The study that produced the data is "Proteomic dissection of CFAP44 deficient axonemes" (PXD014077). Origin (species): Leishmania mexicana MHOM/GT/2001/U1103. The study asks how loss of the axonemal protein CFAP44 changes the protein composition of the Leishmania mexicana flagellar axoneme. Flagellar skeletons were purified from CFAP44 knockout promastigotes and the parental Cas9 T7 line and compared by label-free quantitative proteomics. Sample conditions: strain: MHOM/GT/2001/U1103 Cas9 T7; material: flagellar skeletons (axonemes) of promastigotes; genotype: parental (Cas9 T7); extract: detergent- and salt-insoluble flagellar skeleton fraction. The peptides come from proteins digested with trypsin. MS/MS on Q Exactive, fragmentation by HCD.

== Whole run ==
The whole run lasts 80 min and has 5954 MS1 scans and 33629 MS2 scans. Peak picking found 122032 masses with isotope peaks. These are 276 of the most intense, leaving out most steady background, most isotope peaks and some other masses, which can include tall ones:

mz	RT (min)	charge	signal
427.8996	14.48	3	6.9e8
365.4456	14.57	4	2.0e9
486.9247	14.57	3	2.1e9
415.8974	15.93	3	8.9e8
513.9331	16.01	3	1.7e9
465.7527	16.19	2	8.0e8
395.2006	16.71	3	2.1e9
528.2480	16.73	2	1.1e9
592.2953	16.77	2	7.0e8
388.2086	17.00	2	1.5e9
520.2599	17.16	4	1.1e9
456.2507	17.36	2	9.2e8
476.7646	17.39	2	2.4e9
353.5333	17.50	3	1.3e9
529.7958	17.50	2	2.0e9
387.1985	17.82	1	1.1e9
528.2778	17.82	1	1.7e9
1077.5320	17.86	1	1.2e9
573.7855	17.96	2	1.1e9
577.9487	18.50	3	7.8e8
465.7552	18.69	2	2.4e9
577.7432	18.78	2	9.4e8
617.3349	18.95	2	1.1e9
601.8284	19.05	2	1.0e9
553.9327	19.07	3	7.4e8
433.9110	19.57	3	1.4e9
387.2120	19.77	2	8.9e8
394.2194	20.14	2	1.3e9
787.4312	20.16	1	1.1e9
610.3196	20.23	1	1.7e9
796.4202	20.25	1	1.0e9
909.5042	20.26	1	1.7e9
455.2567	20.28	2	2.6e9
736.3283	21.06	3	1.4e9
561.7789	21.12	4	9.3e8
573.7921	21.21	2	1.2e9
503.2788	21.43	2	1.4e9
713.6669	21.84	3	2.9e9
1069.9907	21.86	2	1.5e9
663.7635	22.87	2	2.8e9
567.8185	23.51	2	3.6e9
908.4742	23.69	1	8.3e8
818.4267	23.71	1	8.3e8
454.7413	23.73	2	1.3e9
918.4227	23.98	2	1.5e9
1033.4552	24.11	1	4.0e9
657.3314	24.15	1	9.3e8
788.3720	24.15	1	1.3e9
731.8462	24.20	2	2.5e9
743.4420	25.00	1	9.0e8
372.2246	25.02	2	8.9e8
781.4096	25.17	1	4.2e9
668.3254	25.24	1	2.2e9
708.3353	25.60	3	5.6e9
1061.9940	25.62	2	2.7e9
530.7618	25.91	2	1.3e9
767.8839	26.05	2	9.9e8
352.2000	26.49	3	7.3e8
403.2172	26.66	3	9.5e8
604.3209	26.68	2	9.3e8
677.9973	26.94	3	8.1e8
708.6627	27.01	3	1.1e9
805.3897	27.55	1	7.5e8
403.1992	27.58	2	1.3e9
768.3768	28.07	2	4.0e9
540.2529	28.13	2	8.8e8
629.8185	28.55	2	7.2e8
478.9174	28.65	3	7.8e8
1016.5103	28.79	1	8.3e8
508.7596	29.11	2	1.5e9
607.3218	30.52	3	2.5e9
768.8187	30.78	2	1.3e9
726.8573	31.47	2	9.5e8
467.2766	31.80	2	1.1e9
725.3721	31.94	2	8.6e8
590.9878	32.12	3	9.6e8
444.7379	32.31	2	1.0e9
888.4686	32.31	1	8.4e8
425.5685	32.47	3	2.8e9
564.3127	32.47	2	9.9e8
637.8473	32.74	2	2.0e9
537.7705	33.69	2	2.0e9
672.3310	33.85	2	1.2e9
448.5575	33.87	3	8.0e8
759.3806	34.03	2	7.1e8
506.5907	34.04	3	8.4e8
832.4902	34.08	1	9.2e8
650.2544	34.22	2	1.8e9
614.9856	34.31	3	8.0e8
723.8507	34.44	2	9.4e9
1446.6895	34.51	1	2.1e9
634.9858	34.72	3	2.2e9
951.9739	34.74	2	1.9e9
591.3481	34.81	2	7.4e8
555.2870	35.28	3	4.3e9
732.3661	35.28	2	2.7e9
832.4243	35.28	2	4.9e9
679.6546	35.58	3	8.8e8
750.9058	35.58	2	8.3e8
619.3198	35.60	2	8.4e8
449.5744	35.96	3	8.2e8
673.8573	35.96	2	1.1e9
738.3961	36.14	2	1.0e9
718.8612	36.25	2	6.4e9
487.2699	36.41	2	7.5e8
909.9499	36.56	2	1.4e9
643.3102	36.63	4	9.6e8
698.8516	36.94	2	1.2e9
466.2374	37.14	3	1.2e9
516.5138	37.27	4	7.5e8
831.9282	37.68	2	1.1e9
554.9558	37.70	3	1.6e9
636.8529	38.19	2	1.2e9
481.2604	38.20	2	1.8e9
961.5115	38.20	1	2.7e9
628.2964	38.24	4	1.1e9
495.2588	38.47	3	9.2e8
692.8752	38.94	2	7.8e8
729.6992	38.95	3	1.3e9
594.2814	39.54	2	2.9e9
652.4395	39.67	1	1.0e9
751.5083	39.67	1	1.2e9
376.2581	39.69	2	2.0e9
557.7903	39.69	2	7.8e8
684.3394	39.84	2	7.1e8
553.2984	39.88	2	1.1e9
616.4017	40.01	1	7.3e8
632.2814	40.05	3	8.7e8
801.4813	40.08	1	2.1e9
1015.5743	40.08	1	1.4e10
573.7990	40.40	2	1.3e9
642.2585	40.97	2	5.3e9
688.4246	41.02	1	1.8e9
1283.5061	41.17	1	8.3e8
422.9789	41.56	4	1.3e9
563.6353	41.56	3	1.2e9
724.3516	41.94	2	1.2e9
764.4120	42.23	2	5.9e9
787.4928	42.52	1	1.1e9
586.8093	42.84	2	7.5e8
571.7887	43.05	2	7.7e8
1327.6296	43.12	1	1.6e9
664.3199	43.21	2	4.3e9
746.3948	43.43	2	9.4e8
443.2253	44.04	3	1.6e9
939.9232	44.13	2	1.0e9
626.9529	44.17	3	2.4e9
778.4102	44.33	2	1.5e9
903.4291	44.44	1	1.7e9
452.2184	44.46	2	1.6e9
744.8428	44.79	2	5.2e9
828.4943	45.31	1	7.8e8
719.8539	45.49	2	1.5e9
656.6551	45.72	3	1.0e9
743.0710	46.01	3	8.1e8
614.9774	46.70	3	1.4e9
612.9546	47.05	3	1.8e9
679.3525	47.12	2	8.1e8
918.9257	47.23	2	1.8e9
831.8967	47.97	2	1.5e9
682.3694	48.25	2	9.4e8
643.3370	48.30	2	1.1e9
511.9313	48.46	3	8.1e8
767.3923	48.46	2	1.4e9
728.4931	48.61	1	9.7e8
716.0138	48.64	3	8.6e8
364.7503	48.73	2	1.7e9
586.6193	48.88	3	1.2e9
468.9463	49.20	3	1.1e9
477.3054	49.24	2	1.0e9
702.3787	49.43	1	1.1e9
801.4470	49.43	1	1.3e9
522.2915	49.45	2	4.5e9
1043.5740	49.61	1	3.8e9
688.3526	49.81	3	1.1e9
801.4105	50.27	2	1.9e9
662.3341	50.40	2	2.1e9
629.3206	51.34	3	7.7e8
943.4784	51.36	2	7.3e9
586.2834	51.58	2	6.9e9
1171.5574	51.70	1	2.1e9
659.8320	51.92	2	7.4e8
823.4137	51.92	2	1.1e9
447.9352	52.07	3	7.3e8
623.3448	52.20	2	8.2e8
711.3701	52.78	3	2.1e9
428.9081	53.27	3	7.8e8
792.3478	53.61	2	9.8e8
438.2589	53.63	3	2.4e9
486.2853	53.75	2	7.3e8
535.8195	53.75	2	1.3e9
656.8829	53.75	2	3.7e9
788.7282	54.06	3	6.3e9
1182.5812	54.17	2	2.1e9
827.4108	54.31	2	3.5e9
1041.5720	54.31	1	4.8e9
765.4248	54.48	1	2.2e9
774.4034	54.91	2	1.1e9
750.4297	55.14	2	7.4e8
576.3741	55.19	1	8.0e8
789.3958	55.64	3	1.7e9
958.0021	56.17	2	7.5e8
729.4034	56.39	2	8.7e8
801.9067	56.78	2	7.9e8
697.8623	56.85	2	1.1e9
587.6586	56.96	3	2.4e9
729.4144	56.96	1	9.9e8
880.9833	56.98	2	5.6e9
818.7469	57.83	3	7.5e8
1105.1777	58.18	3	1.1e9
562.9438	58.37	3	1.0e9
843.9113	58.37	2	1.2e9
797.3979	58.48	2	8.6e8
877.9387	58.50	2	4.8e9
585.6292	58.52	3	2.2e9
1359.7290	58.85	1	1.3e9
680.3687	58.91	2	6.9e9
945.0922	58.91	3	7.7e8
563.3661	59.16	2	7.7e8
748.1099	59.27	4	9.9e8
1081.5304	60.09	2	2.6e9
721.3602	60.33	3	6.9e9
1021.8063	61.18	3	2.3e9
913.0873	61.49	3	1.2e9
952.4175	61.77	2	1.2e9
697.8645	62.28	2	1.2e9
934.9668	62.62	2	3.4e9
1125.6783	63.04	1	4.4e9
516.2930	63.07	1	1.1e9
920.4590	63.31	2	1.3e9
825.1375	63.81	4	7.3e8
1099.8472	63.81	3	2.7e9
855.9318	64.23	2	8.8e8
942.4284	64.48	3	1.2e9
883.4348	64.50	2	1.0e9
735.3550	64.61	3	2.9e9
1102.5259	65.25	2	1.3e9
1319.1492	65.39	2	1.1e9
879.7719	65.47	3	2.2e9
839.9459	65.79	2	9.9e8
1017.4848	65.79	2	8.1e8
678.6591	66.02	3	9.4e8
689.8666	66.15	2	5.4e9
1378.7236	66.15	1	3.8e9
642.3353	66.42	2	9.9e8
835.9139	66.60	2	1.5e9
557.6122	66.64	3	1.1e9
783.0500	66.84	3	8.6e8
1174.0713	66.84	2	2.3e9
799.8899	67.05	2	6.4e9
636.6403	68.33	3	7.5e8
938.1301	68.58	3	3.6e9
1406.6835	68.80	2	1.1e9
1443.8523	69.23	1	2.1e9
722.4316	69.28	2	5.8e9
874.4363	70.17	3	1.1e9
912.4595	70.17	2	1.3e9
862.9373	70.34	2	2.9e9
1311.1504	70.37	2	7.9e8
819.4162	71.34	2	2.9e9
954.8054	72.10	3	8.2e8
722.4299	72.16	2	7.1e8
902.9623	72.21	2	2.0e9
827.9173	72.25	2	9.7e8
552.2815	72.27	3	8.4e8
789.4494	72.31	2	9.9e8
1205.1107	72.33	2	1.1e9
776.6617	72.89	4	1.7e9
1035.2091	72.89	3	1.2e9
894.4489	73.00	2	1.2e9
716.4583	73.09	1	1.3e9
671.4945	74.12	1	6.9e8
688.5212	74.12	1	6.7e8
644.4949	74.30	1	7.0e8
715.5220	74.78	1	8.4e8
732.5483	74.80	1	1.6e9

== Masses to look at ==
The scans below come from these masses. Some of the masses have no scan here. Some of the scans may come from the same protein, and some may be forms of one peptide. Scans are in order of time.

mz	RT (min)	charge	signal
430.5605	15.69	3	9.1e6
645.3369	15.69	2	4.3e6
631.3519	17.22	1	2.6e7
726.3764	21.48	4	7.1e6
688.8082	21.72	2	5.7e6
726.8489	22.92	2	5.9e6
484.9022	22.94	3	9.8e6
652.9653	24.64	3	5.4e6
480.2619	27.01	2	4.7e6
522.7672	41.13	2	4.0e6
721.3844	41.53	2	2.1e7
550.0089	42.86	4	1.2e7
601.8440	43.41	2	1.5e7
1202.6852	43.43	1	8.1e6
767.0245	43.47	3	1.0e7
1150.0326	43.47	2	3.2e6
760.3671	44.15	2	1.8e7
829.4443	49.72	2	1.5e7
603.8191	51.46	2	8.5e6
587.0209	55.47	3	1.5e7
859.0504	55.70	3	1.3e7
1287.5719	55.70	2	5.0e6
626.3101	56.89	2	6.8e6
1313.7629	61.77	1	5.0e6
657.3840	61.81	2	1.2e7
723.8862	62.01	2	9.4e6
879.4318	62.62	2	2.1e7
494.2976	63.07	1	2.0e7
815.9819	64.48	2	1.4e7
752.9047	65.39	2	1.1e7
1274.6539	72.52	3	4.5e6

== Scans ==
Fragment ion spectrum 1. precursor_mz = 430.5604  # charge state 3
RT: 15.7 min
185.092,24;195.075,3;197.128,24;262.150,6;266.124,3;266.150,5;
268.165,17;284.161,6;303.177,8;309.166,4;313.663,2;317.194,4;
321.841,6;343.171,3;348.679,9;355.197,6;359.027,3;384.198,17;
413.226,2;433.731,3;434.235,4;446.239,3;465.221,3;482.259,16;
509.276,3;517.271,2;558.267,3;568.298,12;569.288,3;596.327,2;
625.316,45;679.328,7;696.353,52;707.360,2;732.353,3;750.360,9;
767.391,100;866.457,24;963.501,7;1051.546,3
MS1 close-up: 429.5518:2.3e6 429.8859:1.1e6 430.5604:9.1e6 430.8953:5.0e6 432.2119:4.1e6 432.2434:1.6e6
Candidate peptides:
1. AAPSPVAAGHQQR | 99%
Labelled peaks:
185.092,24 "int(PS)";195.075,3 "?";197.128,24 "int(PV)";262.150,6 "?";266.124,3 "int(HQ)";266.150,5 "int(SPV-18)";
268.165,17 "int(PVA)";284.161,6 "int(SPV)";303.177,8 "y2";309.166,4 "?";313.663,2 "?";317.194,4 "?";
321.841,6 "?";343.171,3 "?";348.679,9 "y6^2+";355.197,6 "int(SPVA)";359.027,3 "?";384.198,17 "y7^2+";
413.226,2 "y3-18";433.731,3 "y8^2+";434.235,4 "?";446.239,3 "?";465.221,3 "?";482.259,16 "y9^2+";
509.276,3 "?";517.271,2 "?";558.267,3 "?";568.298,12 "y4";569.288,3 "?";596.327,2 "?";
625.316,45 "y5";679.328,7 "y6-17";696.353,52 "y6";707.360,2 "?";732.353,3 "?";750.360,9 "y7-17";
767.391,100 "y7";866.457,24 "y8";963.501,7 "y9";1051.546,3 "?"

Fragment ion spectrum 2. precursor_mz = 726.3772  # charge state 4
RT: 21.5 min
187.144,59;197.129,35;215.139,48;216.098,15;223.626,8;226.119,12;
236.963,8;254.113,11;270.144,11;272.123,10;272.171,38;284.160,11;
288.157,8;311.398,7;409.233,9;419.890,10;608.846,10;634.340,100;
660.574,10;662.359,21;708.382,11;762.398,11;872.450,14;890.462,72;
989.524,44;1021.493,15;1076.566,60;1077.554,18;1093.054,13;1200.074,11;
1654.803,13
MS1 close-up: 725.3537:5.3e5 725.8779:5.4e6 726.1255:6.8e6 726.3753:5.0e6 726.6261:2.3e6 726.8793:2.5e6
Candidate peptides:
1. LTSTVNTSSVTRPASGQHSVQQPQHPR picked at isotope +2 | 80%
2. LTSTVNTSSVTRPASGQ[Deamidated]HSVQQPQHPR picked at isotope +1 | 5%
Either deamidation, or the instrument picked a heavier isotope.
Labelled peaks for the leading candidate:
187.144,59 "a2";197.129,35 "b2-18";215.139,48 "b2";216.098,15 "int(NT)";223.626,8 "?";226.119,12 "int(QP)";
236.963,8 "?";254.113,11 "?";270.144,11 "int(STV-18)";272.123,10 "?";272.171,38 "y2";284.160,11 "b3-18";
288.157,8 "int(STV)";311.398,7 "?";409.233,9 "y3";419.890,10 "?";608.846,10 "?";634.340,100 "y5";
660.574,10 "?";662.359,21 "?";708.382,11 "b14^2+";762.398,11 "y6";872.450,14 "?";890.462,72 "y7";
989.524,44 "y8";1021.493,15 "?";1076.566,60 "y9";1077.554,18 "?";1093.054,13 "?";1200.074,11 "?";
1654.803,13 "?"

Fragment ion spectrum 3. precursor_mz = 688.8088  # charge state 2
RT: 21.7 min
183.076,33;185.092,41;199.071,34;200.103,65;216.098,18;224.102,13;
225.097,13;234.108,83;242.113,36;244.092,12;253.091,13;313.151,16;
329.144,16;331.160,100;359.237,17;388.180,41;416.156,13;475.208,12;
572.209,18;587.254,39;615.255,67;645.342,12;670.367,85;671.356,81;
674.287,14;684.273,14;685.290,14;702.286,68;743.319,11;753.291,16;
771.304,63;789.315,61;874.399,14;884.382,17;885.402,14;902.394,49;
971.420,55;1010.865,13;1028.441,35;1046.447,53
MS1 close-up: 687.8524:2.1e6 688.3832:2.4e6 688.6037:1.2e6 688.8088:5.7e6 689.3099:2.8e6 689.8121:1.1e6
Candidate peptides:
1. AQYDHSSLSGPSQ | 99%
Labelled peaks:
183.076,33 "b2-17";185.092,41 "int(PS)";199.071,34 "?";200.103,65 "b2";216.098,18 "y2-18";224.102,13 "int(SGP-18)";
225.097,13 "int(HS)";234.108,83 "y2";242.113,36 "int(SGP)";244.092,12 "?";253.091,13 "int(DH)";313.151,16 "y3-18";
329.144,16 "int(SGPS)";331.160,100 "y3";359.237,17 "?";388.180,41 "y4";416.156,13 "int(YDH)";475.208,12 "y5";
572.209,18 "?";587.254,39 "a5";615.255,67 "b5";645.342,12 "?";670.367,85 "?";671.356,81 "?";
674.287,14 "a6";684.273,14 "b6-18";685.290,14 "?";702.286,68 "b6";743.319,11 "?";753.291,16 "?";
771.304,63 "b7-18";789.315,61 "b7";874.399,14 "a8";884.382,17 "b8-18";885.402,14 "?";902.394,49 "b8";
971.420,55 "b9-18";1010.865,13 "?";1028.441,35 "b10-18";1046.447,53 "b10"

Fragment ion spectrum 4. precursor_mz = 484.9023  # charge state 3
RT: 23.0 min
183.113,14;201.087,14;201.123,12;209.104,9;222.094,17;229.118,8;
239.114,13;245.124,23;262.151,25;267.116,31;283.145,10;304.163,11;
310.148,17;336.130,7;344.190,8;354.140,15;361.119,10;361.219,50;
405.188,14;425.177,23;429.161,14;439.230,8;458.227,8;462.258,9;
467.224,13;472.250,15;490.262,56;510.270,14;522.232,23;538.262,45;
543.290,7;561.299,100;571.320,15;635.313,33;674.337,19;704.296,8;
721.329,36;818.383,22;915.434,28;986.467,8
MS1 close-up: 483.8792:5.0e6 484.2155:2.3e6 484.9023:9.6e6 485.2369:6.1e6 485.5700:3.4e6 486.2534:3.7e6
Candidate peptides:
1. LDTHAPPC[Carbamidomethyl]AEVSR | 99%
Labelled peaks:
183.113,14 "?";201.087,14 "int(AE)";201.123,12 "a2";209.104,9 "int(HA)";222.094,17 "?";229.118,8 "b2";
239.114,13 "int(TH)";245.124,23 "y2-17";262.151,25 "y2";267.116,31 "?";283.145,10 "?";304.163,11 "?";
310.148,17 "int(THA)";336.130,7 "int(DTH-18)";344.190,8 "y3-17";354.140,15 "int(DTH)";361.119,10 "int(C[Carbamidomethyl]AE)";361.219,50 "y3";
405.188,14 "?";425.177,23 "int(DTHA)";429.161,14 "?";439.230,8 "a4";458.227,8 "?";462.258,9 "?";
467.224,13 "b4";472.250,15 "y4-18";490.262,56 "y4";510.270,14 "a5";522.232,23 "?";538.262,45 "b5";
543.290,7 "y5-18";561.299,100 "y5";571.320,15 "?";635.313,33 "b6";674.337,19 "?";704.296,8 "y6-17";
721.329,36 "y6";818.383,22 "y7";915.434,28 "y8";986.467,8 "y9"

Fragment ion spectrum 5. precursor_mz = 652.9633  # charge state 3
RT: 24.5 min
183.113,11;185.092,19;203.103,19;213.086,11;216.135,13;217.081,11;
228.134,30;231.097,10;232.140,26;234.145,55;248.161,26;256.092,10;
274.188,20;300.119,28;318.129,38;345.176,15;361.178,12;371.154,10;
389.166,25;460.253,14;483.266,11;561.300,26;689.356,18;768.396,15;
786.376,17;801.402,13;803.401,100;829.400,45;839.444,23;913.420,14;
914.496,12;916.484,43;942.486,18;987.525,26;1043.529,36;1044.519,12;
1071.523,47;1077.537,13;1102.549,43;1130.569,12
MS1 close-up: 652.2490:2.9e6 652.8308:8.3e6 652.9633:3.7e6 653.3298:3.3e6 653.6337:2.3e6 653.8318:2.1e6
Candidate peptides:
1. AAEEGSETEDVAADVHQAK | 60%
2. other | 40%
Labelled peaks:
183.113,11 "?";185.092,19 "?";203.103,19 "?";213.086,11 "?";216.135,13 "?";217.081,11 "?";
228.134,30 "?";231.097,10 "?";232.140,26 "?";234.145,55 "?";248.161,26 "?";256.092,10 "?";
274.188,20 "?";300.119,28 "?";318.129,38 "?";345.176,15 "?";361.178,12 "?";371.154,10 "?";
389.166,25 "?";460.253,14 "?";483.266,11 "y4";561.300,26 "?";689.356,18 "?";768.396,15 "y7";
786.376,17 "?";801.402,13 "?";803.401,100 "?";829.400,45 "?";839.444,23 "y8";913.420,14 "?";
914.496,12 "?";916.484,43 "?";942.486,18 "?";987.525,26 "?";1043.529,36 "?";1044.519,12 "?";
1071.523,47 "?";1077.537,13 "?";1102.549,43 "?";1130.569,12 "?"
Probable co-eluting peptide: TTDAINQTVEGR, 2+, precursor 652.83. Ions: 203.103: b2 | 232.140: y2 | 318.129: b3 | 389.166: b4 | 460.253: y4 | 561.300: y5 | 689.356: y6 | 803.401: y7 | 916.484: y8 | 987.525: y9 | 1102.549: y10

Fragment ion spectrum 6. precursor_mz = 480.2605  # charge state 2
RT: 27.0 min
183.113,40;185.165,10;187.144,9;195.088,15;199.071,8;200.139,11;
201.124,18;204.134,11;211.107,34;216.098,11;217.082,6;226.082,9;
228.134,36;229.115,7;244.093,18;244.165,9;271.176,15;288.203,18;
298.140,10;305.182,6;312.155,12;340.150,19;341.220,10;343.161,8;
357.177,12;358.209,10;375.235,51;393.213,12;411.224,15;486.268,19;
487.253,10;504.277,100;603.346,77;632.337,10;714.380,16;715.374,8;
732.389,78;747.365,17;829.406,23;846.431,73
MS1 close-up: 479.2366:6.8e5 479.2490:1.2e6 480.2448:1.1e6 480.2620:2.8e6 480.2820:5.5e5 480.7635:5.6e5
Candidate peptides:
1. LNEVESIR | 99%
Labelled peaks:
183.113,40 "int(SI-18)";185.165,10 "?";187.144,9 "?";195.088,15 "?";199.071,8 "int(ES-18)";200.139,11 "a2";
201.124,18 "int(SI)";204.134,11 "?";211.107,34 "b2-17";216.098,11 "int(NE-28)";217.082,6 "int(ES)";226.082,9 "int(NE-18)";
228.134,36 "b2";229.115,7 "?";244.093,18 "int(NE)";244.165,9 "?";271.176,15 "y2-17";288.203,18 "y2";
298.140,10 "?";305.182,6 "?";312.155,12 "?";340.150,19 "b3-17";341.220,10 "?";343.161,8 "int(NEV)";
357.177,12 "b3";358.209,10 "y3-17";375.235,51 "y3";393.213,12 "?";411.224,15 "?";486.268,19 "y4-18";
487.253,10 "y4-17";504.277,100 "y4";603.346,77 "y5";632.337,10 "?";714.380,16 "y6-18";715.374,8 "?";
732.389,78 "y6";747.365,17 "?";829.406,23 "y7-17";846.431,73 "y7"

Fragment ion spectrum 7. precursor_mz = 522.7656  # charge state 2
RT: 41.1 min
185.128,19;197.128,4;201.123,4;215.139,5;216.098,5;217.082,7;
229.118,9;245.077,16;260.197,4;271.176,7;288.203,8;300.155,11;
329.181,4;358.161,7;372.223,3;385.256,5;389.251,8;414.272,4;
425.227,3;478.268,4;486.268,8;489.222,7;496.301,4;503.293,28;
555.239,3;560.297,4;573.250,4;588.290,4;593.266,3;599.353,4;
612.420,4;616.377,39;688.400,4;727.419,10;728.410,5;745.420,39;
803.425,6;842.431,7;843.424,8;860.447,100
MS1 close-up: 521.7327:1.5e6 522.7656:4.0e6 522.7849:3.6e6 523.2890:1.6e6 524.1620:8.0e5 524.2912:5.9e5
Candidate peptides:
1. DIGGPESTIR | 90%
Labelled peaks:
185.128,19 "?";197.128,4 "?";201.123,4 "a2";215.139,5 "?";216.098,5 "?";217.082,7 "?";
229.118,9 "b2";245.077,16 "?";260.197,4 "?";271.176,7 "y2-17";288.203,8 "y2";300.155,11 "?";
329.181,4 "?";358.161,7 "?";372.223,3 "y3-17";385.256,5 "?";389.251,8 "y3";414.272,4 "?";
425.227,3 "?";478.268,4 "?";486.268,8 "?";489.222,7 "?";496.301,4 "?";503.293,28 "?";
555.239,3 "?";560.297,4 "?";573.250,4 "?";588.290,4 "y5-17";593.266,3 "?";599.353,4 "?";
612.420,4 "?";616.377,39 "?";688.400,4 "?";727.419,10 "?";728.410,5 "?";745.420,39 "?";
803.425,6 "?";842.431,7 "?";843.424,8 "?";860.447,100 "?"
Probable co-eluting peptide: ALDELNTLR, 2+, precursor 522.79. Ions: 185.128: b2 | 300.155: b3 | 503.293: y4 | 616.377: y5 | 745.420: y6 | 860.447: y7

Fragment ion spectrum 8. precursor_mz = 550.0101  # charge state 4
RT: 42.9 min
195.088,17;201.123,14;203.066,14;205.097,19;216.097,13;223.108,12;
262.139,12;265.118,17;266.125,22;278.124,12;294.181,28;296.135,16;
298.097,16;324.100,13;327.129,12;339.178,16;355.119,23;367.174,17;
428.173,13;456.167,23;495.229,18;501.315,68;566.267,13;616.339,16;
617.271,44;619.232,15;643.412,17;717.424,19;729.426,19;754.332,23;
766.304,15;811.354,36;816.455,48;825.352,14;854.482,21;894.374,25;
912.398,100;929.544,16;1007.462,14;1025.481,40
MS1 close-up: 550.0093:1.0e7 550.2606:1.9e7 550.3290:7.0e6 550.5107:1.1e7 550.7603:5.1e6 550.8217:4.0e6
Candidate peptides:
1. FGTAHQAGSDSLLTGHC[Carbamidomethyl]YFK | 90%
Labelled peaks:
195.088,17 "?";201.123,14 "?";203.066,14 "?";205.097,19 "b2";216.097,13 "int(AGS)";223.108,12 "?";
262.139,12 "?";265.118,17 "?";266.125,22 "?";278.124,12 "int(TGH-18)";294.181,28 "y2";296.135,16 "int(TGH)";
298.097,16 "?";324.100,13 "?";327.129,12 "?";339.178,16 "?";355.119,23 "int(GHC[Carbamidomethyl])";367.174,17 "int(GTAH)";
428.173,13 "?";456.167,23 "int(TGHC[Carbamidomethyl])";495.229,18 "?";501.315,68 "?";566.267,13 "?";616.339,16 "?";
617.271,44 "y4";619.232,15 "?";643.412,17 "?";717.424,19 "?";729.426,19 "?";754.332,23 "y5";
766.304,15 "?";811.354,36 "y6";816.455,48 "?";825.352,14 "?";854.482,21 "?";894.374,25 "?";
912.398,100 "y7";929.544,16 "?";1007.462,14 "y8-18";1025.481,40 "y8"

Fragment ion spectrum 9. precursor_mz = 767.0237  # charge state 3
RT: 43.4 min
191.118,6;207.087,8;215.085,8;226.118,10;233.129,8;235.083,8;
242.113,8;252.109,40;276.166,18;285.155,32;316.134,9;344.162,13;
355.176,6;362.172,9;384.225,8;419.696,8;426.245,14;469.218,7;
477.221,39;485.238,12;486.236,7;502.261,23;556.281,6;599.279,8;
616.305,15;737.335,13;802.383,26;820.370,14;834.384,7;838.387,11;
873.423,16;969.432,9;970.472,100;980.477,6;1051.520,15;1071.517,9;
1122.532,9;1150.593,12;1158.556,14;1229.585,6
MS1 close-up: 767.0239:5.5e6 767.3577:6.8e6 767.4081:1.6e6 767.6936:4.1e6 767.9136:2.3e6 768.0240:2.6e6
Candidate peptides:
1. HNPQPYTMTASTPAWNPETR | 99%
Labelled peaks:
191.118,6 "?";207.087,8 "?";215.085,8 "?";226.118,10 "int(PQ)";233.129,8 "?";235.083,8 "b2-17";
242.113,8 "?";252.109,40 "b2";276.166,18 "y2";285.155,32 "?";316.134,9 "?";344.162,13 "int(PYT-18)";
355.176,6 "int(PAW)";362.172,9 "int(PYT)";384.225,8 "?";419.696,8 "b7^2+";426.245,14 "?";469.218,7 "int(PAWN)";
477.221,39 "b4";485.238,12 "y4-17";486.236,7 "int(PQPY)";502.261,23 "y4";556.281,6 "?";599.279,8 "y5-17";
616.305,15 "y5";737.335,13 "b6";802.383,26 "y6";820.370,14 "b7-18";834.384,7 "?";838.387,11 "b7";
873.423,16 "y7";969.432,9 "b8";970.472,100 "y8";980.477,6 "?";1051.520,15 "?";1071.517,9 "y9";
1122.532,9 "?";1150.593,12 "?";1158.556,14 "y10";1229.585,6 "y11"

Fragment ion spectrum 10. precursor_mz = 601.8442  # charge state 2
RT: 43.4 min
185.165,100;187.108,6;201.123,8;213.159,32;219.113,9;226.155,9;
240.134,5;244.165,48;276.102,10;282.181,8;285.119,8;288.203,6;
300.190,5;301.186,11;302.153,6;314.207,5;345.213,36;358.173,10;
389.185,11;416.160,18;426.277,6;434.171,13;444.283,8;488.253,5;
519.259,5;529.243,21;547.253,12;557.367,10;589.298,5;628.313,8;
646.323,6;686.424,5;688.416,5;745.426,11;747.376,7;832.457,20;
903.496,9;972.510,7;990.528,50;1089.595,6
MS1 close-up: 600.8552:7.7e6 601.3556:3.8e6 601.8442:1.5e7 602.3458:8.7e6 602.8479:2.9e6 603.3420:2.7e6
Candidate peptides:
1. IVSASGMLVTPK | 99%
Labelled peaks:
185.165,100 "a2";187.108,6 "int(VS)";201.123,8 "int(VT)";213.159,32 "b2";219.113,9 "?";226.155,9 "y2-18";
240.134,5 "?";244.165,48 "y2";276.102,10 "int(SGM)";282.181,8 "b3-18";285.119,8 "?";288.203,6 "?";
300.190,5 "b3";301.186,11 "?";302.153,6 "int(GML)";314.207,5 "int(LVT)";345.213,36 "y3";358.173,10 "?";
389.185,11 "int(SGML)";416.160,18 "?";426.277,6 "y4-18";434.171,13 "?";444.283,8 "y4";488.253,5 "?";
519.259,5 "?";529.243,21 "?";547.253,12 "?";557.367,10 "y5";589.298,5 "?";628.313,8 "b7-18";
646.323,6 "b7";686.424,5 "?";688.416,5 "?";745.426,11 "y7";747.376,7 "?";832.457,20 "y8";
903.496,9 "y9";972.510,7 "y10-18";990.528,50 "y10";1089.595,6 "y11"

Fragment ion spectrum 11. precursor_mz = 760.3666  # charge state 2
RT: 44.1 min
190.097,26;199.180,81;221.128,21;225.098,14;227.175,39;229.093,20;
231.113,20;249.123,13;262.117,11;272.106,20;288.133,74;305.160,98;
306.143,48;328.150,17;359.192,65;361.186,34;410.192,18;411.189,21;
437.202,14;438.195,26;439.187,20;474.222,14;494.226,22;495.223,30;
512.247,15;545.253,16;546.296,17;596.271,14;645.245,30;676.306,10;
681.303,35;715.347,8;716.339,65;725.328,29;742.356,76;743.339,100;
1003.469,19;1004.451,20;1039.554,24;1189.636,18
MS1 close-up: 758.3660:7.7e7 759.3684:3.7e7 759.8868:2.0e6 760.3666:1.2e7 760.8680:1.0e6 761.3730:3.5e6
Candidate peptides:
1. IIMSAPTEMADPDK picked at isotope +1 | 80%
2. other | 20%
Labelled peaks:
190.097,26 "?";199.180,81 "a2";221.128,21 "?";225.098,14 "?";227.175,39 "b2";229.093,20 "?";
231.113,20 "?";249.123,13 "?";262.117,11 "?";272.106,20 "?";288.133,74 "?";305.160,98 "?";
306.143,48 "?";328.150,17 "?";359.192,65 "y3";361.186,34 "?";410.192,18 "?";411.189,21 "?";
437.202,14 "?";438.195,26 "?";439.187,20 "?";474.222,14 "y4";494.226,22 "?";495.223,30 "?";
512.247,15 "?";545.253,16 "y5";546.296,17 "?";596.271,14 "?";645.245,30 "?";676.306,10 "y6";
681.303,35 "?";715.347,8 "?";716.339,65 "?";725.328,29 "?";742.356,76 "?";743.339,100 "?";
1003.469,19 "?";1004.451,20 "?";1039.554,24 "?";1189.636,18 "?"

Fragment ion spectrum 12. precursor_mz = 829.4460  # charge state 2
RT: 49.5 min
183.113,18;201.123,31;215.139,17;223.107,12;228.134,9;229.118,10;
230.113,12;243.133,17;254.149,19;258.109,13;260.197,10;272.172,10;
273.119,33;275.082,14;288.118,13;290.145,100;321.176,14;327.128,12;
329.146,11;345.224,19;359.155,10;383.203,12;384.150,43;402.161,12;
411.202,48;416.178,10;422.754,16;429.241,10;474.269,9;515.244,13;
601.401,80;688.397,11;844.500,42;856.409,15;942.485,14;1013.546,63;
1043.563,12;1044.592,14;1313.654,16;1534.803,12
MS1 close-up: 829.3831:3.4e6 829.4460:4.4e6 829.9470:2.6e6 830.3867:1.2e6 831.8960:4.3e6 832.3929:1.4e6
Candidate peptides:
1. LSAEQVADLRTELGR | 85%
2. other | 15%
Labelled peaks:
183.113,18 "b2-18";201.123,31 "b2";215.139,17 "?";223.107,12 "?";228.134,9 "?";229.118,10 "?";
230.113,12 "?";243.133,17 "?";254.149,19 "b3-18";258.109,13 "?";260.197,10 "?";272.172,10 "?";
273.119,33 "?";275.082,14 "?";288.118,13 "int(SAE)";290.145,100 "?";321.176,14 "?";327.128,12 "?";
329.146,11 "int(AEQ)";345.224,19 "y3";359.155,10 "?";383.203,12 "?";384.150,43 "?";402.161,12 "?";
411.202,48 "?";416.178,10 "int(SAEQ)";422.754,16 "y7^2+";429.241,10 "?";474.269,9 "y4";515.244,13 "?";
601.401,80 "?";688.397,11 "?";844.500,42 "y7";856.409,15 "?";942.485,14 "?";1013.546,63 "y9-17";
1043.563,12 "?";1044.592,14 "?";1313.654,16 "?";1534.803,12 "?"

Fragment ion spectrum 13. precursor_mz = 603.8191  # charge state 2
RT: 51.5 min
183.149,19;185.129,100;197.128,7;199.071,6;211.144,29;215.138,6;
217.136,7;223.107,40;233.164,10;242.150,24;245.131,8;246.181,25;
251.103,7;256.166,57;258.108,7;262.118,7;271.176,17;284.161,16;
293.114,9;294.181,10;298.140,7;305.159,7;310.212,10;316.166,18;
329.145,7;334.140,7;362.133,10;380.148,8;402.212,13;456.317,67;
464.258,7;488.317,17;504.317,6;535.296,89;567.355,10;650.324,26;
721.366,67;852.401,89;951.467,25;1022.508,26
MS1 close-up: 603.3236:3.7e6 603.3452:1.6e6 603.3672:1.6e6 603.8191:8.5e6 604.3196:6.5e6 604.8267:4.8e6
Candidate peptides:
1. LAAVMADAAAFR | 99%
Labelled peaks:
183.149,19 "?";185.129,100 "b2";197.128,7 "?";199.071,6 "?";211.144,29 "?";215.138,6 "?";
217.136,7 "?";223.107,40 "?";233.164,10 "?";242.150,24 "int(AAV)";245.131,8 "?";246.181,25 "?";
251.103,7 "?";256.166,57 "b3";258.108,7 "int(ADA)";262.118,7 "?";271.176,17 "?";284.161,16 "?";
293.114,9 "?";294.181,10 "?";298.140,7 "?";305.159,7 "y2-17";310.212,10 "?";316.166,18 "?";
329.145,7 "int(ADAA)";334.140,7 "?";362.133,10 "?";380.148,8 "?";402.212,13 "?";456.317,67 "?";
464.258,7 "y4";488.317,17 "?";504.317,6 "?";535.296,89 "y5";567.355,10 "?";650.324,26 "y6";
721.366,67 "y7";852.401,89 "y8";951.467,25 "y9";1022.508,26 "y10"

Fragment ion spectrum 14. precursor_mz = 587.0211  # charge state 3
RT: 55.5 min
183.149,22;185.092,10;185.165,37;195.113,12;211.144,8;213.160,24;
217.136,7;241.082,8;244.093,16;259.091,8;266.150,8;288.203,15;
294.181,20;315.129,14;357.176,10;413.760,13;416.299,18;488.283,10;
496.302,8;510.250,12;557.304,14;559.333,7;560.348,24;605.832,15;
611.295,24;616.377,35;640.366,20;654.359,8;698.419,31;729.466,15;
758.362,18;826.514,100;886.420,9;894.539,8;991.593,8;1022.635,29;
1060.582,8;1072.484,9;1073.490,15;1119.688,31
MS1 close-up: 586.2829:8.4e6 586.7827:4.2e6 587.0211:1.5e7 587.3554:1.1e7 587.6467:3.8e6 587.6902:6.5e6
Candidate peptides:
1. VLLDQAPPVPIAEIRK | 90%
Labelled peaks:
183.149,22 "int(PI-28)";185.092,10 "?";185.165,37 "a2";195.113,12 "int(PP)";211.144,8 "int(PI)";213.160,24 "b2";
217.136,7 "?";241.082,8 "?";244.093,16 "int(DQ)";259.091,8 "?";266.150,8 "int(APP)";288.203,15 "?";
294.181,20 "int(PPV)";315.129,14 "int(DQA)";357.176,10 "int(LDQ)";413.760,13 "y7^2+";416.299,18 "y3";488.283,10 "?";
496.302,8 "?";510.250,12 "?";557.304,14 "?";559.333,7 "?";560.348,24 "y10^2+";605.832,15 "?";
611.295,24 "?";616.377,35 "y5";640.366,20 "b6";654.359,8 "?";698.419,31 "?";729.466,15 "y6";
758.362,18 "?";826.514,100 "y7";886.420,9 "?";894.539,8 "?";991.593,8 "?";1022.635,29 "y9";
1060.582,8 "?";1072.484,9 "?";1073.490,15 "?";1119.688,31 "y10"
Probable co-eluting peptide: VGEQFTGMFR, 2+, precursor 586.28. Ions: 510.250: y4 | 611.295: y5 | 758.362: y6 | 886.420: y7 | 1072.484: y9

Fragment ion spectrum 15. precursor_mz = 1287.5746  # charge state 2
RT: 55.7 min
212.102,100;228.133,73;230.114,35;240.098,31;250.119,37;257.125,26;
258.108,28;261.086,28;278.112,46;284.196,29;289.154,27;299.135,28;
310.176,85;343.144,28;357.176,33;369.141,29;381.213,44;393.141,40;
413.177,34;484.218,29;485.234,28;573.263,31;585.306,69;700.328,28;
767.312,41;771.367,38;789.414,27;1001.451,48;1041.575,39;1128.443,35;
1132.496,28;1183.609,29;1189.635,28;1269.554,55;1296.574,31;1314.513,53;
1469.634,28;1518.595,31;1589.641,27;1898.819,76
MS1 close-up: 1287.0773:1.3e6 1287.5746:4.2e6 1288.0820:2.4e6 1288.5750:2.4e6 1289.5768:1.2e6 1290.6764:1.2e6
Candidate peptides:
1. GLINYDPNMSAEHMTEADGFAYK | 99%
Labelled peaks:
212.102,100 "?";228.133,73 "?";230.114,35 "?";240.098,31 "?";250.119,37 "?";257.125,26 "?";
258.108,28 "?";261.086,28 "?";278.112,46 "?";284.196,29 "b3";289.154,27 "?";299.135,28 "?";
310.176,85 "y2";343.144,28 "int(PNM)";357.176,33 "?";369.141,29 "?";381.213,44 "y3";393.141,40 "int(NYD)";
413.177,34 "?";484.218,29 "?";485.234,28 "?";573.263,31 "?";585.306,69 "y5";700.328,28 "y6";
767.312,41 "?";771.367,38 "y7";789.414,27 "?";1001.451,48 "y9";1041.575,39 "?";1128.443,35 "?";
1132.496,28 "y10";1183.609,29 "?";1189.635,28 "?";1269.554,55 "y11";1296.574,31 "?";1314.513,53 "?";
1469.634,28 "y13";1518.595,31 "?";1589.641,27 "?";1898.819,76 "?"

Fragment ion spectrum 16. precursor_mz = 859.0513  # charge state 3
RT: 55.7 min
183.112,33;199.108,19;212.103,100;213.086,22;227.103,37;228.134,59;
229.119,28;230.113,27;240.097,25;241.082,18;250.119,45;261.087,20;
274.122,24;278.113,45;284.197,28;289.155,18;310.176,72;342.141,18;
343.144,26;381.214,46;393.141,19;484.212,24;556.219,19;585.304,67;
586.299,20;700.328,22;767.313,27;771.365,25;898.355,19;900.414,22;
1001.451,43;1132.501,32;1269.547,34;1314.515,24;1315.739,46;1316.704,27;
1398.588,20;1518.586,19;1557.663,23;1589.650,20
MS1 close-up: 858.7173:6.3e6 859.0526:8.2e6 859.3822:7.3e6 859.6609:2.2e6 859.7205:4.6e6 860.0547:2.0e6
Candidate peptides:
1. GLINYDPNMSAEHMTEADGFAYK picked at isotope +1 | 95%
Labelled peaks:
183.112,33 "?";199.108,19 "?";212.103,100 "?";213.086,22 "?";227.103,37 "?";228.134,59 "?";
229.119,28 "?";230.113,27 "?";240.097,25 "?";241.082,18 "?";250.119,45 "?";261.087,20 "?";
274.122,24 "?";278.113,45 "?";284.197,28 "b3";289.155,18 "?";310.176,72 "y2";342.141,18 "?";
343.144,26 "int(PNM)";381.214,46 "y3";393.141,19 "int(NYD)";484.212,24 "?";556.219,19 "?";585.304,67 "y5";
586.299,20 "?";700.328,22 "y6";767.313,27 "?";771.365,25 "y7";898.355,19 "?";900.414,22 "y8";
1001.451,43 "y9";1132.501,32 "y10";1269.547,34 "y11";1314.515,24 "?";1315.739,46 "?";1316.704,27 "?";
1398.588,20 "y12";1518.586,19 "?";1557.663,23 "?";1589.650,20 "?"

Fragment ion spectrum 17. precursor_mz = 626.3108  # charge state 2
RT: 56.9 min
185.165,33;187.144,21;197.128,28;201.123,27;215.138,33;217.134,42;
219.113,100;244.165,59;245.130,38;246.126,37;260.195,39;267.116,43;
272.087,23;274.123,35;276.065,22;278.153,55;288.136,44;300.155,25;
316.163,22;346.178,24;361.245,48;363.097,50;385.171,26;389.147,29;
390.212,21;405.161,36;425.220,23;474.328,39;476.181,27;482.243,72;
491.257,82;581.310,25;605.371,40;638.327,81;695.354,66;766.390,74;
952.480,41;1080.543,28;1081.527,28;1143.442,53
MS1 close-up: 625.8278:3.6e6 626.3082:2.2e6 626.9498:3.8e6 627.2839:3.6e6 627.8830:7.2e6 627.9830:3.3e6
Candidate peptides:
1. AVEWAGGVGFMK | 99%
Labelled peaks:
185.165,33 "?";187.144,21 "?";197.128,28 "?";201.123,27 "?";215.138,33 "?";217.134,42 "?";
219.113,100 "?";244.165,59 "?";245.130,38 "?";246.126,37 "?";260.195,39 "?";267.116,43 "?";
272.087,23 "?";274.123,35 "?";276.065,22 "?";278.153,55 "y2";288.136,44 "?";300.155,25 "b3";
316.163,22 "?";346.178,24 "?";361.245,48 "?";363.097,50 "?";385.171,26 "?";389.147,29 "?";
390.212,21 "?";405.161,36 "?";425.220,23 "y3";474.328,39 "?";476.181,27 "?";482.243,72 "y4";
491.257,82 "?";581.310,25 "y5";605.371,40 "?";638.327,81 "y6";695.354,66 "y7";766.390,74 "y8";
952.480,41 "y9";1080.543,28 "?";1081.527,28 "?";1143.442,53 "?"

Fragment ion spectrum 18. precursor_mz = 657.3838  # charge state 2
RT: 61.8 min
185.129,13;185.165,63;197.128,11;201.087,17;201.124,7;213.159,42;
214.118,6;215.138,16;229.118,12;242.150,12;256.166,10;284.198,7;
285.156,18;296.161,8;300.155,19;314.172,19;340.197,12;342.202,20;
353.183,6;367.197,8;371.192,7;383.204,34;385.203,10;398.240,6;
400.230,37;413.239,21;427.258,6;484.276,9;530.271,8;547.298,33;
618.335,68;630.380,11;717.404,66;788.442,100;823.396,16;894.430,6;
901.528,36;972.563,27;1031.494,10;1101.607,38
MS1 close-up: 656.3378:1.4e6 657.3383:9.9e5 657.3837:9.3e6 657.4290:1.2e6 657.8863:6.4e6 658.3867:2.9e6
Candidate peptides:
1. LVEALAVAFPAGR | 99%
Labelled peaks:
185.129,13 "int(AL)";185.165,63 "a2";197.128,11 "?";201.087,17 "int(EA)";201.124,7 "int(VE-28)";213.159,42 "b2";
214.118,6 "?";215.138,16 "?";229.118,12 "int(VE)";242.150,12 "int(AVA)";256.166,10 "int(ALA)";284.198,7 "int(LAV)";
285.156,18 "?";296.161,8 "int(EAL-18)";300.155,19 "int(VEA)";314.172,19 "int(EAL)";340.197,12 "?";342.202,20 "b3";
353.183,6 "?";367.197,8 "?";371.192,7 "?";383.204,34 "y4-17";385.203,10 "?";398.240,6 "?";
400.230,37 "y4";413.239,21 "b4";427.258,6 "?";484.276,9 "?";530.271,8 "y5-17";547.298,33 "y5";
618.335,68 "y6";630.380,11 "?";717.404,66 "y7";788.442,100 "y8";823.396,16 "?";894.430,6 "?";
901.528,36 "y9";972.563,27 "y10";1031.494,10 "?";1101.607,38 "y11"

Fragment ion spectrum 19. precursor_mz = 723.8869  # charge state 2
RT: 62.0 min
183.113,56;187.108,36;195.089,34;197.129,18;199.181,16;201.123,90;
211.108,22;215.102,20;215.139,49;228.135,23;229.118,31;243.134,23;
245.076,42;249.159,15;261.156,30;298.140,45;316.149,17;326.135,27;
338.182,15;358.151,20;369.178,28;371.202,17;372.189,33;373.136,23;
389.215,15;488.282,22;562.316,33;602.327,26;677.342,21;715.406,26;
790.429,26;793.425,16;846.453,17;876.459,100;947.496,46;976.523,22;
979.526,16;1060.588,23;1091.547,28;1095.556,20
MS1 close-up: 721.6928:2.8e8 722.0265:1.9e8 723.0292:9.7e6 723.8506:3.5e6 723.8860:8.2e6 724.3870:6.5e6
Candidate peptides:
1. DVTALAPSFLQER | 90%
Labelled peaks:
183.113,56 "?";187.108,36 "a2";195.089,34 "?";197.129,18 "?";199.181,16 "?";201.123,90 "?";
211.108,22 "?";215.102,20 "b2";215.139,49 "?";228.135,23 "?";229.118,31 "?";243.134,23 "?";
245.076,42 "?";249.159,15 "?";261.156,30 "?";298.140,45 "b3-18";316.149,17 "b3";326.135,27 "?";
338.182,15 "?";358.151,20 "?";369.178,28 "b4-18";371.202,17 "?";372.189,33 "?";373.136,23 "?";
389.215,15 "?";488.282,22 "?";562.316,33 "?";602.327,26 "?";677.342,21 "?";715.406,26 "?";
790.429,26 "?";793.425,16 "?";846.453,17 "?";876.459,100 "y7";947.496,46 "y8";976.523,22 "?";
979.526,16 "?";1060.588,23 "y9";1091.547,28 "?";1095.556,20 "?"
Probable co-eluting peptide: EVDEQMLNVQNK, 2+, precursor 723.85. Ions: 229.118: b2 | 261.156: y2 | 389.215: y3 | 488.282: y4 | 602.327: y5 | 715.406: y6 | 846.453: y7

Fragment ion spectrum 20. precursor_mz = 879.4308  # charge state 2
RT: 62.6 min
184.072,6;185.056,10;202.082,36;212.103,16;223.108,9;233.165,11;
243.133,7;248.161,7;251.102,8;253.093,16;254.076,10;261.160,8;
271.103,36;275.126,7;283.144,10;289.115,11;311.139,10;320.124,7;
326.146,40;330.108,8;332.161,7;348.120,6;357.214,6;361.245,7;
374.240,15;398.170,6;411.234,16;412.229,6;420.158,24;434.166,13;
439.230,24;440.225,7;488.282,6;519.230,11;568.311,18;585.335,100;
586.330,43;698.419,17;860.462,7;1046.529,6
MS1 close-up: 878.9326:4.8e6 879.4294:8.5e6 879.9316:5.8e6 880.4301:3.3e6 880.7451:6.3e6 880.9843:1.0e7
Candidate peptides: unassigned

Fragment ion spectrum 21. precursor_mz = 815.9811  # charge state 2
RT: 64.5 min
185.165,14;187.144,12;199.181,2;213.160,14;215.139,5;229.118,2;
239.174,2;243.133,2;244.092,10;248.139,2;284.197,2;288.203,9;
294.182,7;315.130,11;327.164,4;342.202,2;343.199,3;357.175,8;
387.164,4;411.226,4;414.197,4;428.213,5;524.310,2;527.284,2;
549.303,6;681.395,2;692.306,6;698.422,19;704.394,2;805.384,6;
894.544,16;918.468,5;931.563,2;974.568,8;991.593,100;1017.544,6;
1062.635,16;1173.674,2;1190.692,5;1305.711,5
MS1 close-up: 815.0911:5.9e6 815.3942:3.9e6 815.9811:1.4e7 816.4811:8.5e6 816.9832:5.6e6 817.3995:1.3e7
Compared with scan 14, this peptide measures about 128.09 Da lighter. Recurring here: that scan's b2. Shifted by that mass: scan 14's y3 to 288.203 (y2 here), y7 to 698.422 (y6 here), y9 to 894.544 (y8 here), y10 to 991.593 (y9 here).
Candidate peptides:
1. VLLDQAPPVPIAEIR | 99%
Labelled peaks:
185.165,14 "a2";187.144,12 "?";199.181,2 "?";213.160,14 "b2";215.139,5 "int(EI-28)";229.118,2 "int(LD)";
239.174,2 "?";243.133,2 "int(EI)";244.092,10 "int(DQ)";248.139,2 "?";284.197,2 "?";288.203,9 "y2";
294.182,7 "int(PPV)";315.130,11 "int(DQA)";327.164,4 "?";342.202,2 "int(LLD)";343.199,3 "?";357.175,8 "int(LDQ)";
387.164,4 "?";411.226,4 "int(PIAE)";414.197,4 "?";428.213,5 "int(LDQA)";524.310,2 "int(PIAEI)";527.284,2 "?";
549.303,6 "?";681.395,2 "y6-17";692.306,6 "?";698.422,19 "y6";704.394,2 "?";805.384,6 "?";
894.544,16 "y8";918.468,5 "?";931.563,2 "?";974.568,8 "y9-17";991.593,100 "y9";1017.544,6 "?";
1062.635,16 "y10";1173.674,2 "y11-17";1190.692,5 "y11";1305.711,5 "y12"

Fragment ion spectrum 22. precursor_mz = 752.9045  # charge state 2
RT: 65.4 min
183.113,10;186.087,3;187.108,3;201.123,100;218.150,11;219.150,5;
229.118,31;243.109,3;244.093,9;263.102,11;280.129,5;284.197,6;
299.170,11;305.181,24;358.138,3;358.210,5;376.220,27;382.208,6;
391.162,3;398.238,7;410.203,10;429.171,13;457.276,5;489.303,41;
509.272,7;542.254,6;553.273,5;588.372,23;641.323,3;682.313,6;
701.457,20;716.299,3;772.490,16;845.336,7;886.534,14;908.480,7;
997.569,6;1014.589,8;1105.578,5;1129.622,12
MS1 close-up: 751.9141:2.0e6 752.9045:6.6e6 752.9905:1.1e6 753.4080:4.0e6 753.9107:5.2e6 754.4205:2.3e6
Candidate peptides:
1. DLFDQNALVLASAK | 99%
Labelled peaks:
183.113,10 "?";186.087,3 "int(NA)";187.108,3 "?";201.123,100 "a2";218.150,11 "y2";219.150,5 "?";
229.118,31 "b2";243.109,3 "int(QN)";244.093,9 "int(DQ)";263.102,11 "int(FD)";280.129,5 "?";284.197,6 "int(ALV)";
299.170,11 "int(NAL)";305.181,24 "y3";358.138,3 "int(DQN)";358.210,5 "y4-18";376.220,27 "y4";382.208,6 "?";
391.162,3 "int(FDQ)";398.238,7 "int(NALV)";410.203,10 "?";429.171,13 "int(DQNA)";457.276,5 "?";489.303,41 "y5";
509.272,7 "?";542.254,6 "?";553.273,5 "?";588.372,23 "y6";641.323,3 "?";682.313,6 "?";
701.457,20 "y7";716.299,3 "?";772.490,16 "y8";845.336,7 "?";886.534,14 "y9";908.480,7 "?";
997.569,6 "y10-17";1014.589,8 "y10";1105.578,5 "?";1129.622,12 "y11"

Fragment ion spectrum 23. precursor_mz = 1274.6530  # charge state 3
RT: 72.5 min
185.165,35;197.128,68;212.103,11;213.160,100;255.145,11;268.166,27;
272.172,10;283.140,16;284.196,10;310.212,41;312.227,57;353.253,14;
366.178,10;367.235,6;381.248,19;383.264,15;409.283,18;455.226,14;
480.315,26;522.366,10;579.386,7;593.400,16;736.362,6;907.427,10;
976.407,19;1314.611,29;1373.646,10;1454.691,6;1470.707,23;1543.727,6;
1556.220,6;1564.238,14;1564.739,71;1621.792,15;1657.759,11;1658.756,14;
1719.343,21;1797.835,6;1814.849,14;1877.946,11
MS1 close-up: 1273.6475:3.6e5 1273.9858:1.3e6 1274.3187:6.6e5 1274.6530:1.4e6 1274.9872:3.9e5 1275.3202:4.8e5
Candidate peptides:
1. VLVAPVLPGGATAFAN[Deamidated]VALEDVEDRPLQPC[Carbamidomethyl]WC[Carbamidomethyl]TPR picked at isotope +2 | 55%
2. VLVAPVLPGGATAFANVALEDVEDRPLQPC[Carbamidomethyl]WC[Carbamidomethyl]TPR picked at isotope +3 | 35%
Either deamidation, or the instrument picked a heavier isotope.
Labelled peaks for the leading candidate:
185.165,35 "a2";197.128,68 "int(PV)";212.103,11 "int(PGG)";213.160,100 "b2";255.145,11 "y2-17";268.166,27 "int(VAP)";
272.172,10 "y2";283.140,16 "int(PGGA)";284.196,10 "int(LVA)";310.212,41 "int(PVL)";312.227,57 "b3";353.253,14 "?";
366.178,10 "?";367.235,6 "int(VAPV)";381.248,19 "int(LVAP)";383.264,15 "b4";409.283,18 "?";455.226,14 "int(PGGATA)";
480.315,26 "b5";522.366,10 "?";579.386,7 "b6";593.400,16 "?";736.362,6 "?";907.427,10 "y14^2+";
976.407,19 "y7";1314.611,29 "y10";1373.646,10 "?";1454.691,6 "?";1470.707,23 "y11";1543.727,6 "?";
1556.220,6 "y28-17^2+";1564.238,14 "?";1564.739,71 "y28^2+";1621.792,15 "?";1657.759,11 "?";1658.756,14 "?";
1719.343,21 "y31^2+";1797.835,6 "?";1814.849,14 "?";1877.946,11 "?"

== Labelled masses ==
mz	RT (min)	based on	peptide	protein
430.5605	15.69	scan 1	AAPSPVAAGHQQR	Uncharacterized protein (E9AKH1)
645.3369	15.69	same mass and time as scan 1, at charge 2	AAPSPVAAGHQQR	Uncharacterized protein (E9AKH1)
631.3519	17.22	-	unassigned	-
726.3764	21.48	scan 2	LTSTVNTSSVTRPASGQHSVQQPQHPR picked at isotope +2 (uncertain)	Uncharacterized protein (E9AKH1)
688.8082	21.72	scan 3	AQYDHSSLSGPSQ	Short/branched chain specific acyl-CoA dehydrogenase, mitochondrial (E9B6F2)
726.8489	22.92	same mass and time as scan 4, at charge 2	LDTHAPPC[Carbamidomethyl]AEVSR	Uncharacterized protein (E9AKH1)
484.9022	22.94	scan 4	LDTHAPPC[Carbamidomethyl]AEVSR	Uncharacterized protein (E9AKH1)
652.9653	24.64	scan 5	AAEEGSETEDVAADVHQAK (uncertain)	Uncharacterized protein (E9AKH1), if the peptide is right
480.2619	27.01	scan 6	LNEVESIR	ABC transporter (E9B3W5)
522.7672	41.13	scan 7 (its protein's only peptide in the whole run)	DIGGPESTIR	Uncharacterized protein (E9B2N8) (rests on one peptide)
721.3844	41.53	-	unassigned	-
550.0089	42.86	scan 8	FGTAHQAGSDSLLTGHC[Carbamidomethyl]YFK	poly(A)-specific ribonuclease (E9AVZ5)
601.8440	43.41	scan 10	IVSASGMLVTPK	Putative rRNA methyltransferase (E9AZA2)
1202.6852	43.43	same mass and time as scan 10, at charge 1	IVSASGMLVTPK	Putative rRNA methyltransferase (E9AZA2)
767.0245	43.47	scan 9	HNPQPYTMTASTPAWNPETR	poly(A)-specific ribonuclease (E9AVZ5)
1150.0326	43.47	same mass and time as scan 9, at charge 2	HNPQPYTMTASTPAWNPETR	poly(A)-specific ribonuclease (E9AVZ5)
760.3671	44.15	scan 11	IIMSAPTEMADPDK picked at isotope +1 (uncertain)	Putative rRNA methyltransferase (E9AZA2), if the peptide is right
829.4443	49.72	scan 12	LSAEQVADLRTELGR	Uncharacterized protein (E9AKH1)
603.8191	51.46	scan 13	LAAVMADAAAFR	Uncharacterized protein (E9AKH1)
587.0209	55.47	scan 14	VLLDQAPPVPIAEIRK	ABC transporter (E9B3W5)
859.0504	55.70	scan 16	GLINYDPNMSAEHMTEADGFAYK picked at isotope +1	Putative rRNA methyltransferase (E9AZA2)
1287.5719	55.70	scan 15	GLINYDPNMSAEHMTEADGFAYK	Putative rRNA methyltransferase (E9AZA2)
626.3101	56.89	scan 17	AVEWAGGVGFMK	Short/branched chain specific acyl-CoA dehydrogenase, mitochondrial (E9B6F2)
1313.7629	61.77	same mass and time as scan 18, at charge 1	LVEALAVAFPAGR	Uncharacterized protein (E9AKH1)
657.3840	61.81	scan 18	LVEALAVAFPAGR	Uncharacterized protein (E9AKH1)
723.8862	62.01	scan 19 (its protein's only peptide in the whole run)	DVTALAPSFLQER	Uncharacterized protein (E9B4T4) (rests on one peptide)
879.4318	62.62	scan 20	unassigned	-
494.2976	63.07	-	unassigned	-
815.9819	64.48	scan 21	VLLDQAPPVPIAEIR	ABC transporter (E9B3W5)
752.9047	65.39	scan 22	DLFDQNALVLASAK	Putative rRNA methyltransferase (E9AZA2)
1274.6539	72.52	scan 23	VLVAPVLPGGATAFAN[Deamidated]VALEDVEDRPLQPC[Carbamidomethyl]WC[Carbamidomethyl]TPR picked at isotope +2 (uncertain)	Uncharacterized protein (E9AKH1)

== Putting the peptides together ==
- Scans 1, 2, 4, 12, 13, 18 and 23: 7 peptides of Uncharacterized protein (LMXM_05_0650, E9AKH1). These scans cover residues 10-37, 455-467, 508-534, 550-561, 569-581 and 614-648 of its 854 residues. Scan 5 may belong here too.
- Scans 3 and 17: 2 peptides of Short/branched chain specific acyl-CoA dehydrogenase, mitochondrial (LMXM_34_2730, E9B6F2). These scans cover residues 354-365 and 399-411 of its 411 residues.
- Scans 6, 14 and 21: 3 peptides of ABC transporter (LMXM_32_1300, E9B3W5). These scans cover residues 112-127 and 273-280 of its 629 residues.
- Scans 8 and 9: 2 peptides of poly(A)-specific ribonuclease (LMXM_22_1630, E9AVZ5). These scans cover residues 5-24 and 244-263 of its 338 residues.
- Scans 10, 15, 16 and 22: 3 peptides of Putative rRNA methyltransferase (LMXM_27_1980, E9AZA2). These scans cover residues 130-143, 226-237 and 411-433 of its 925 residues. Scan 11 may belong here too.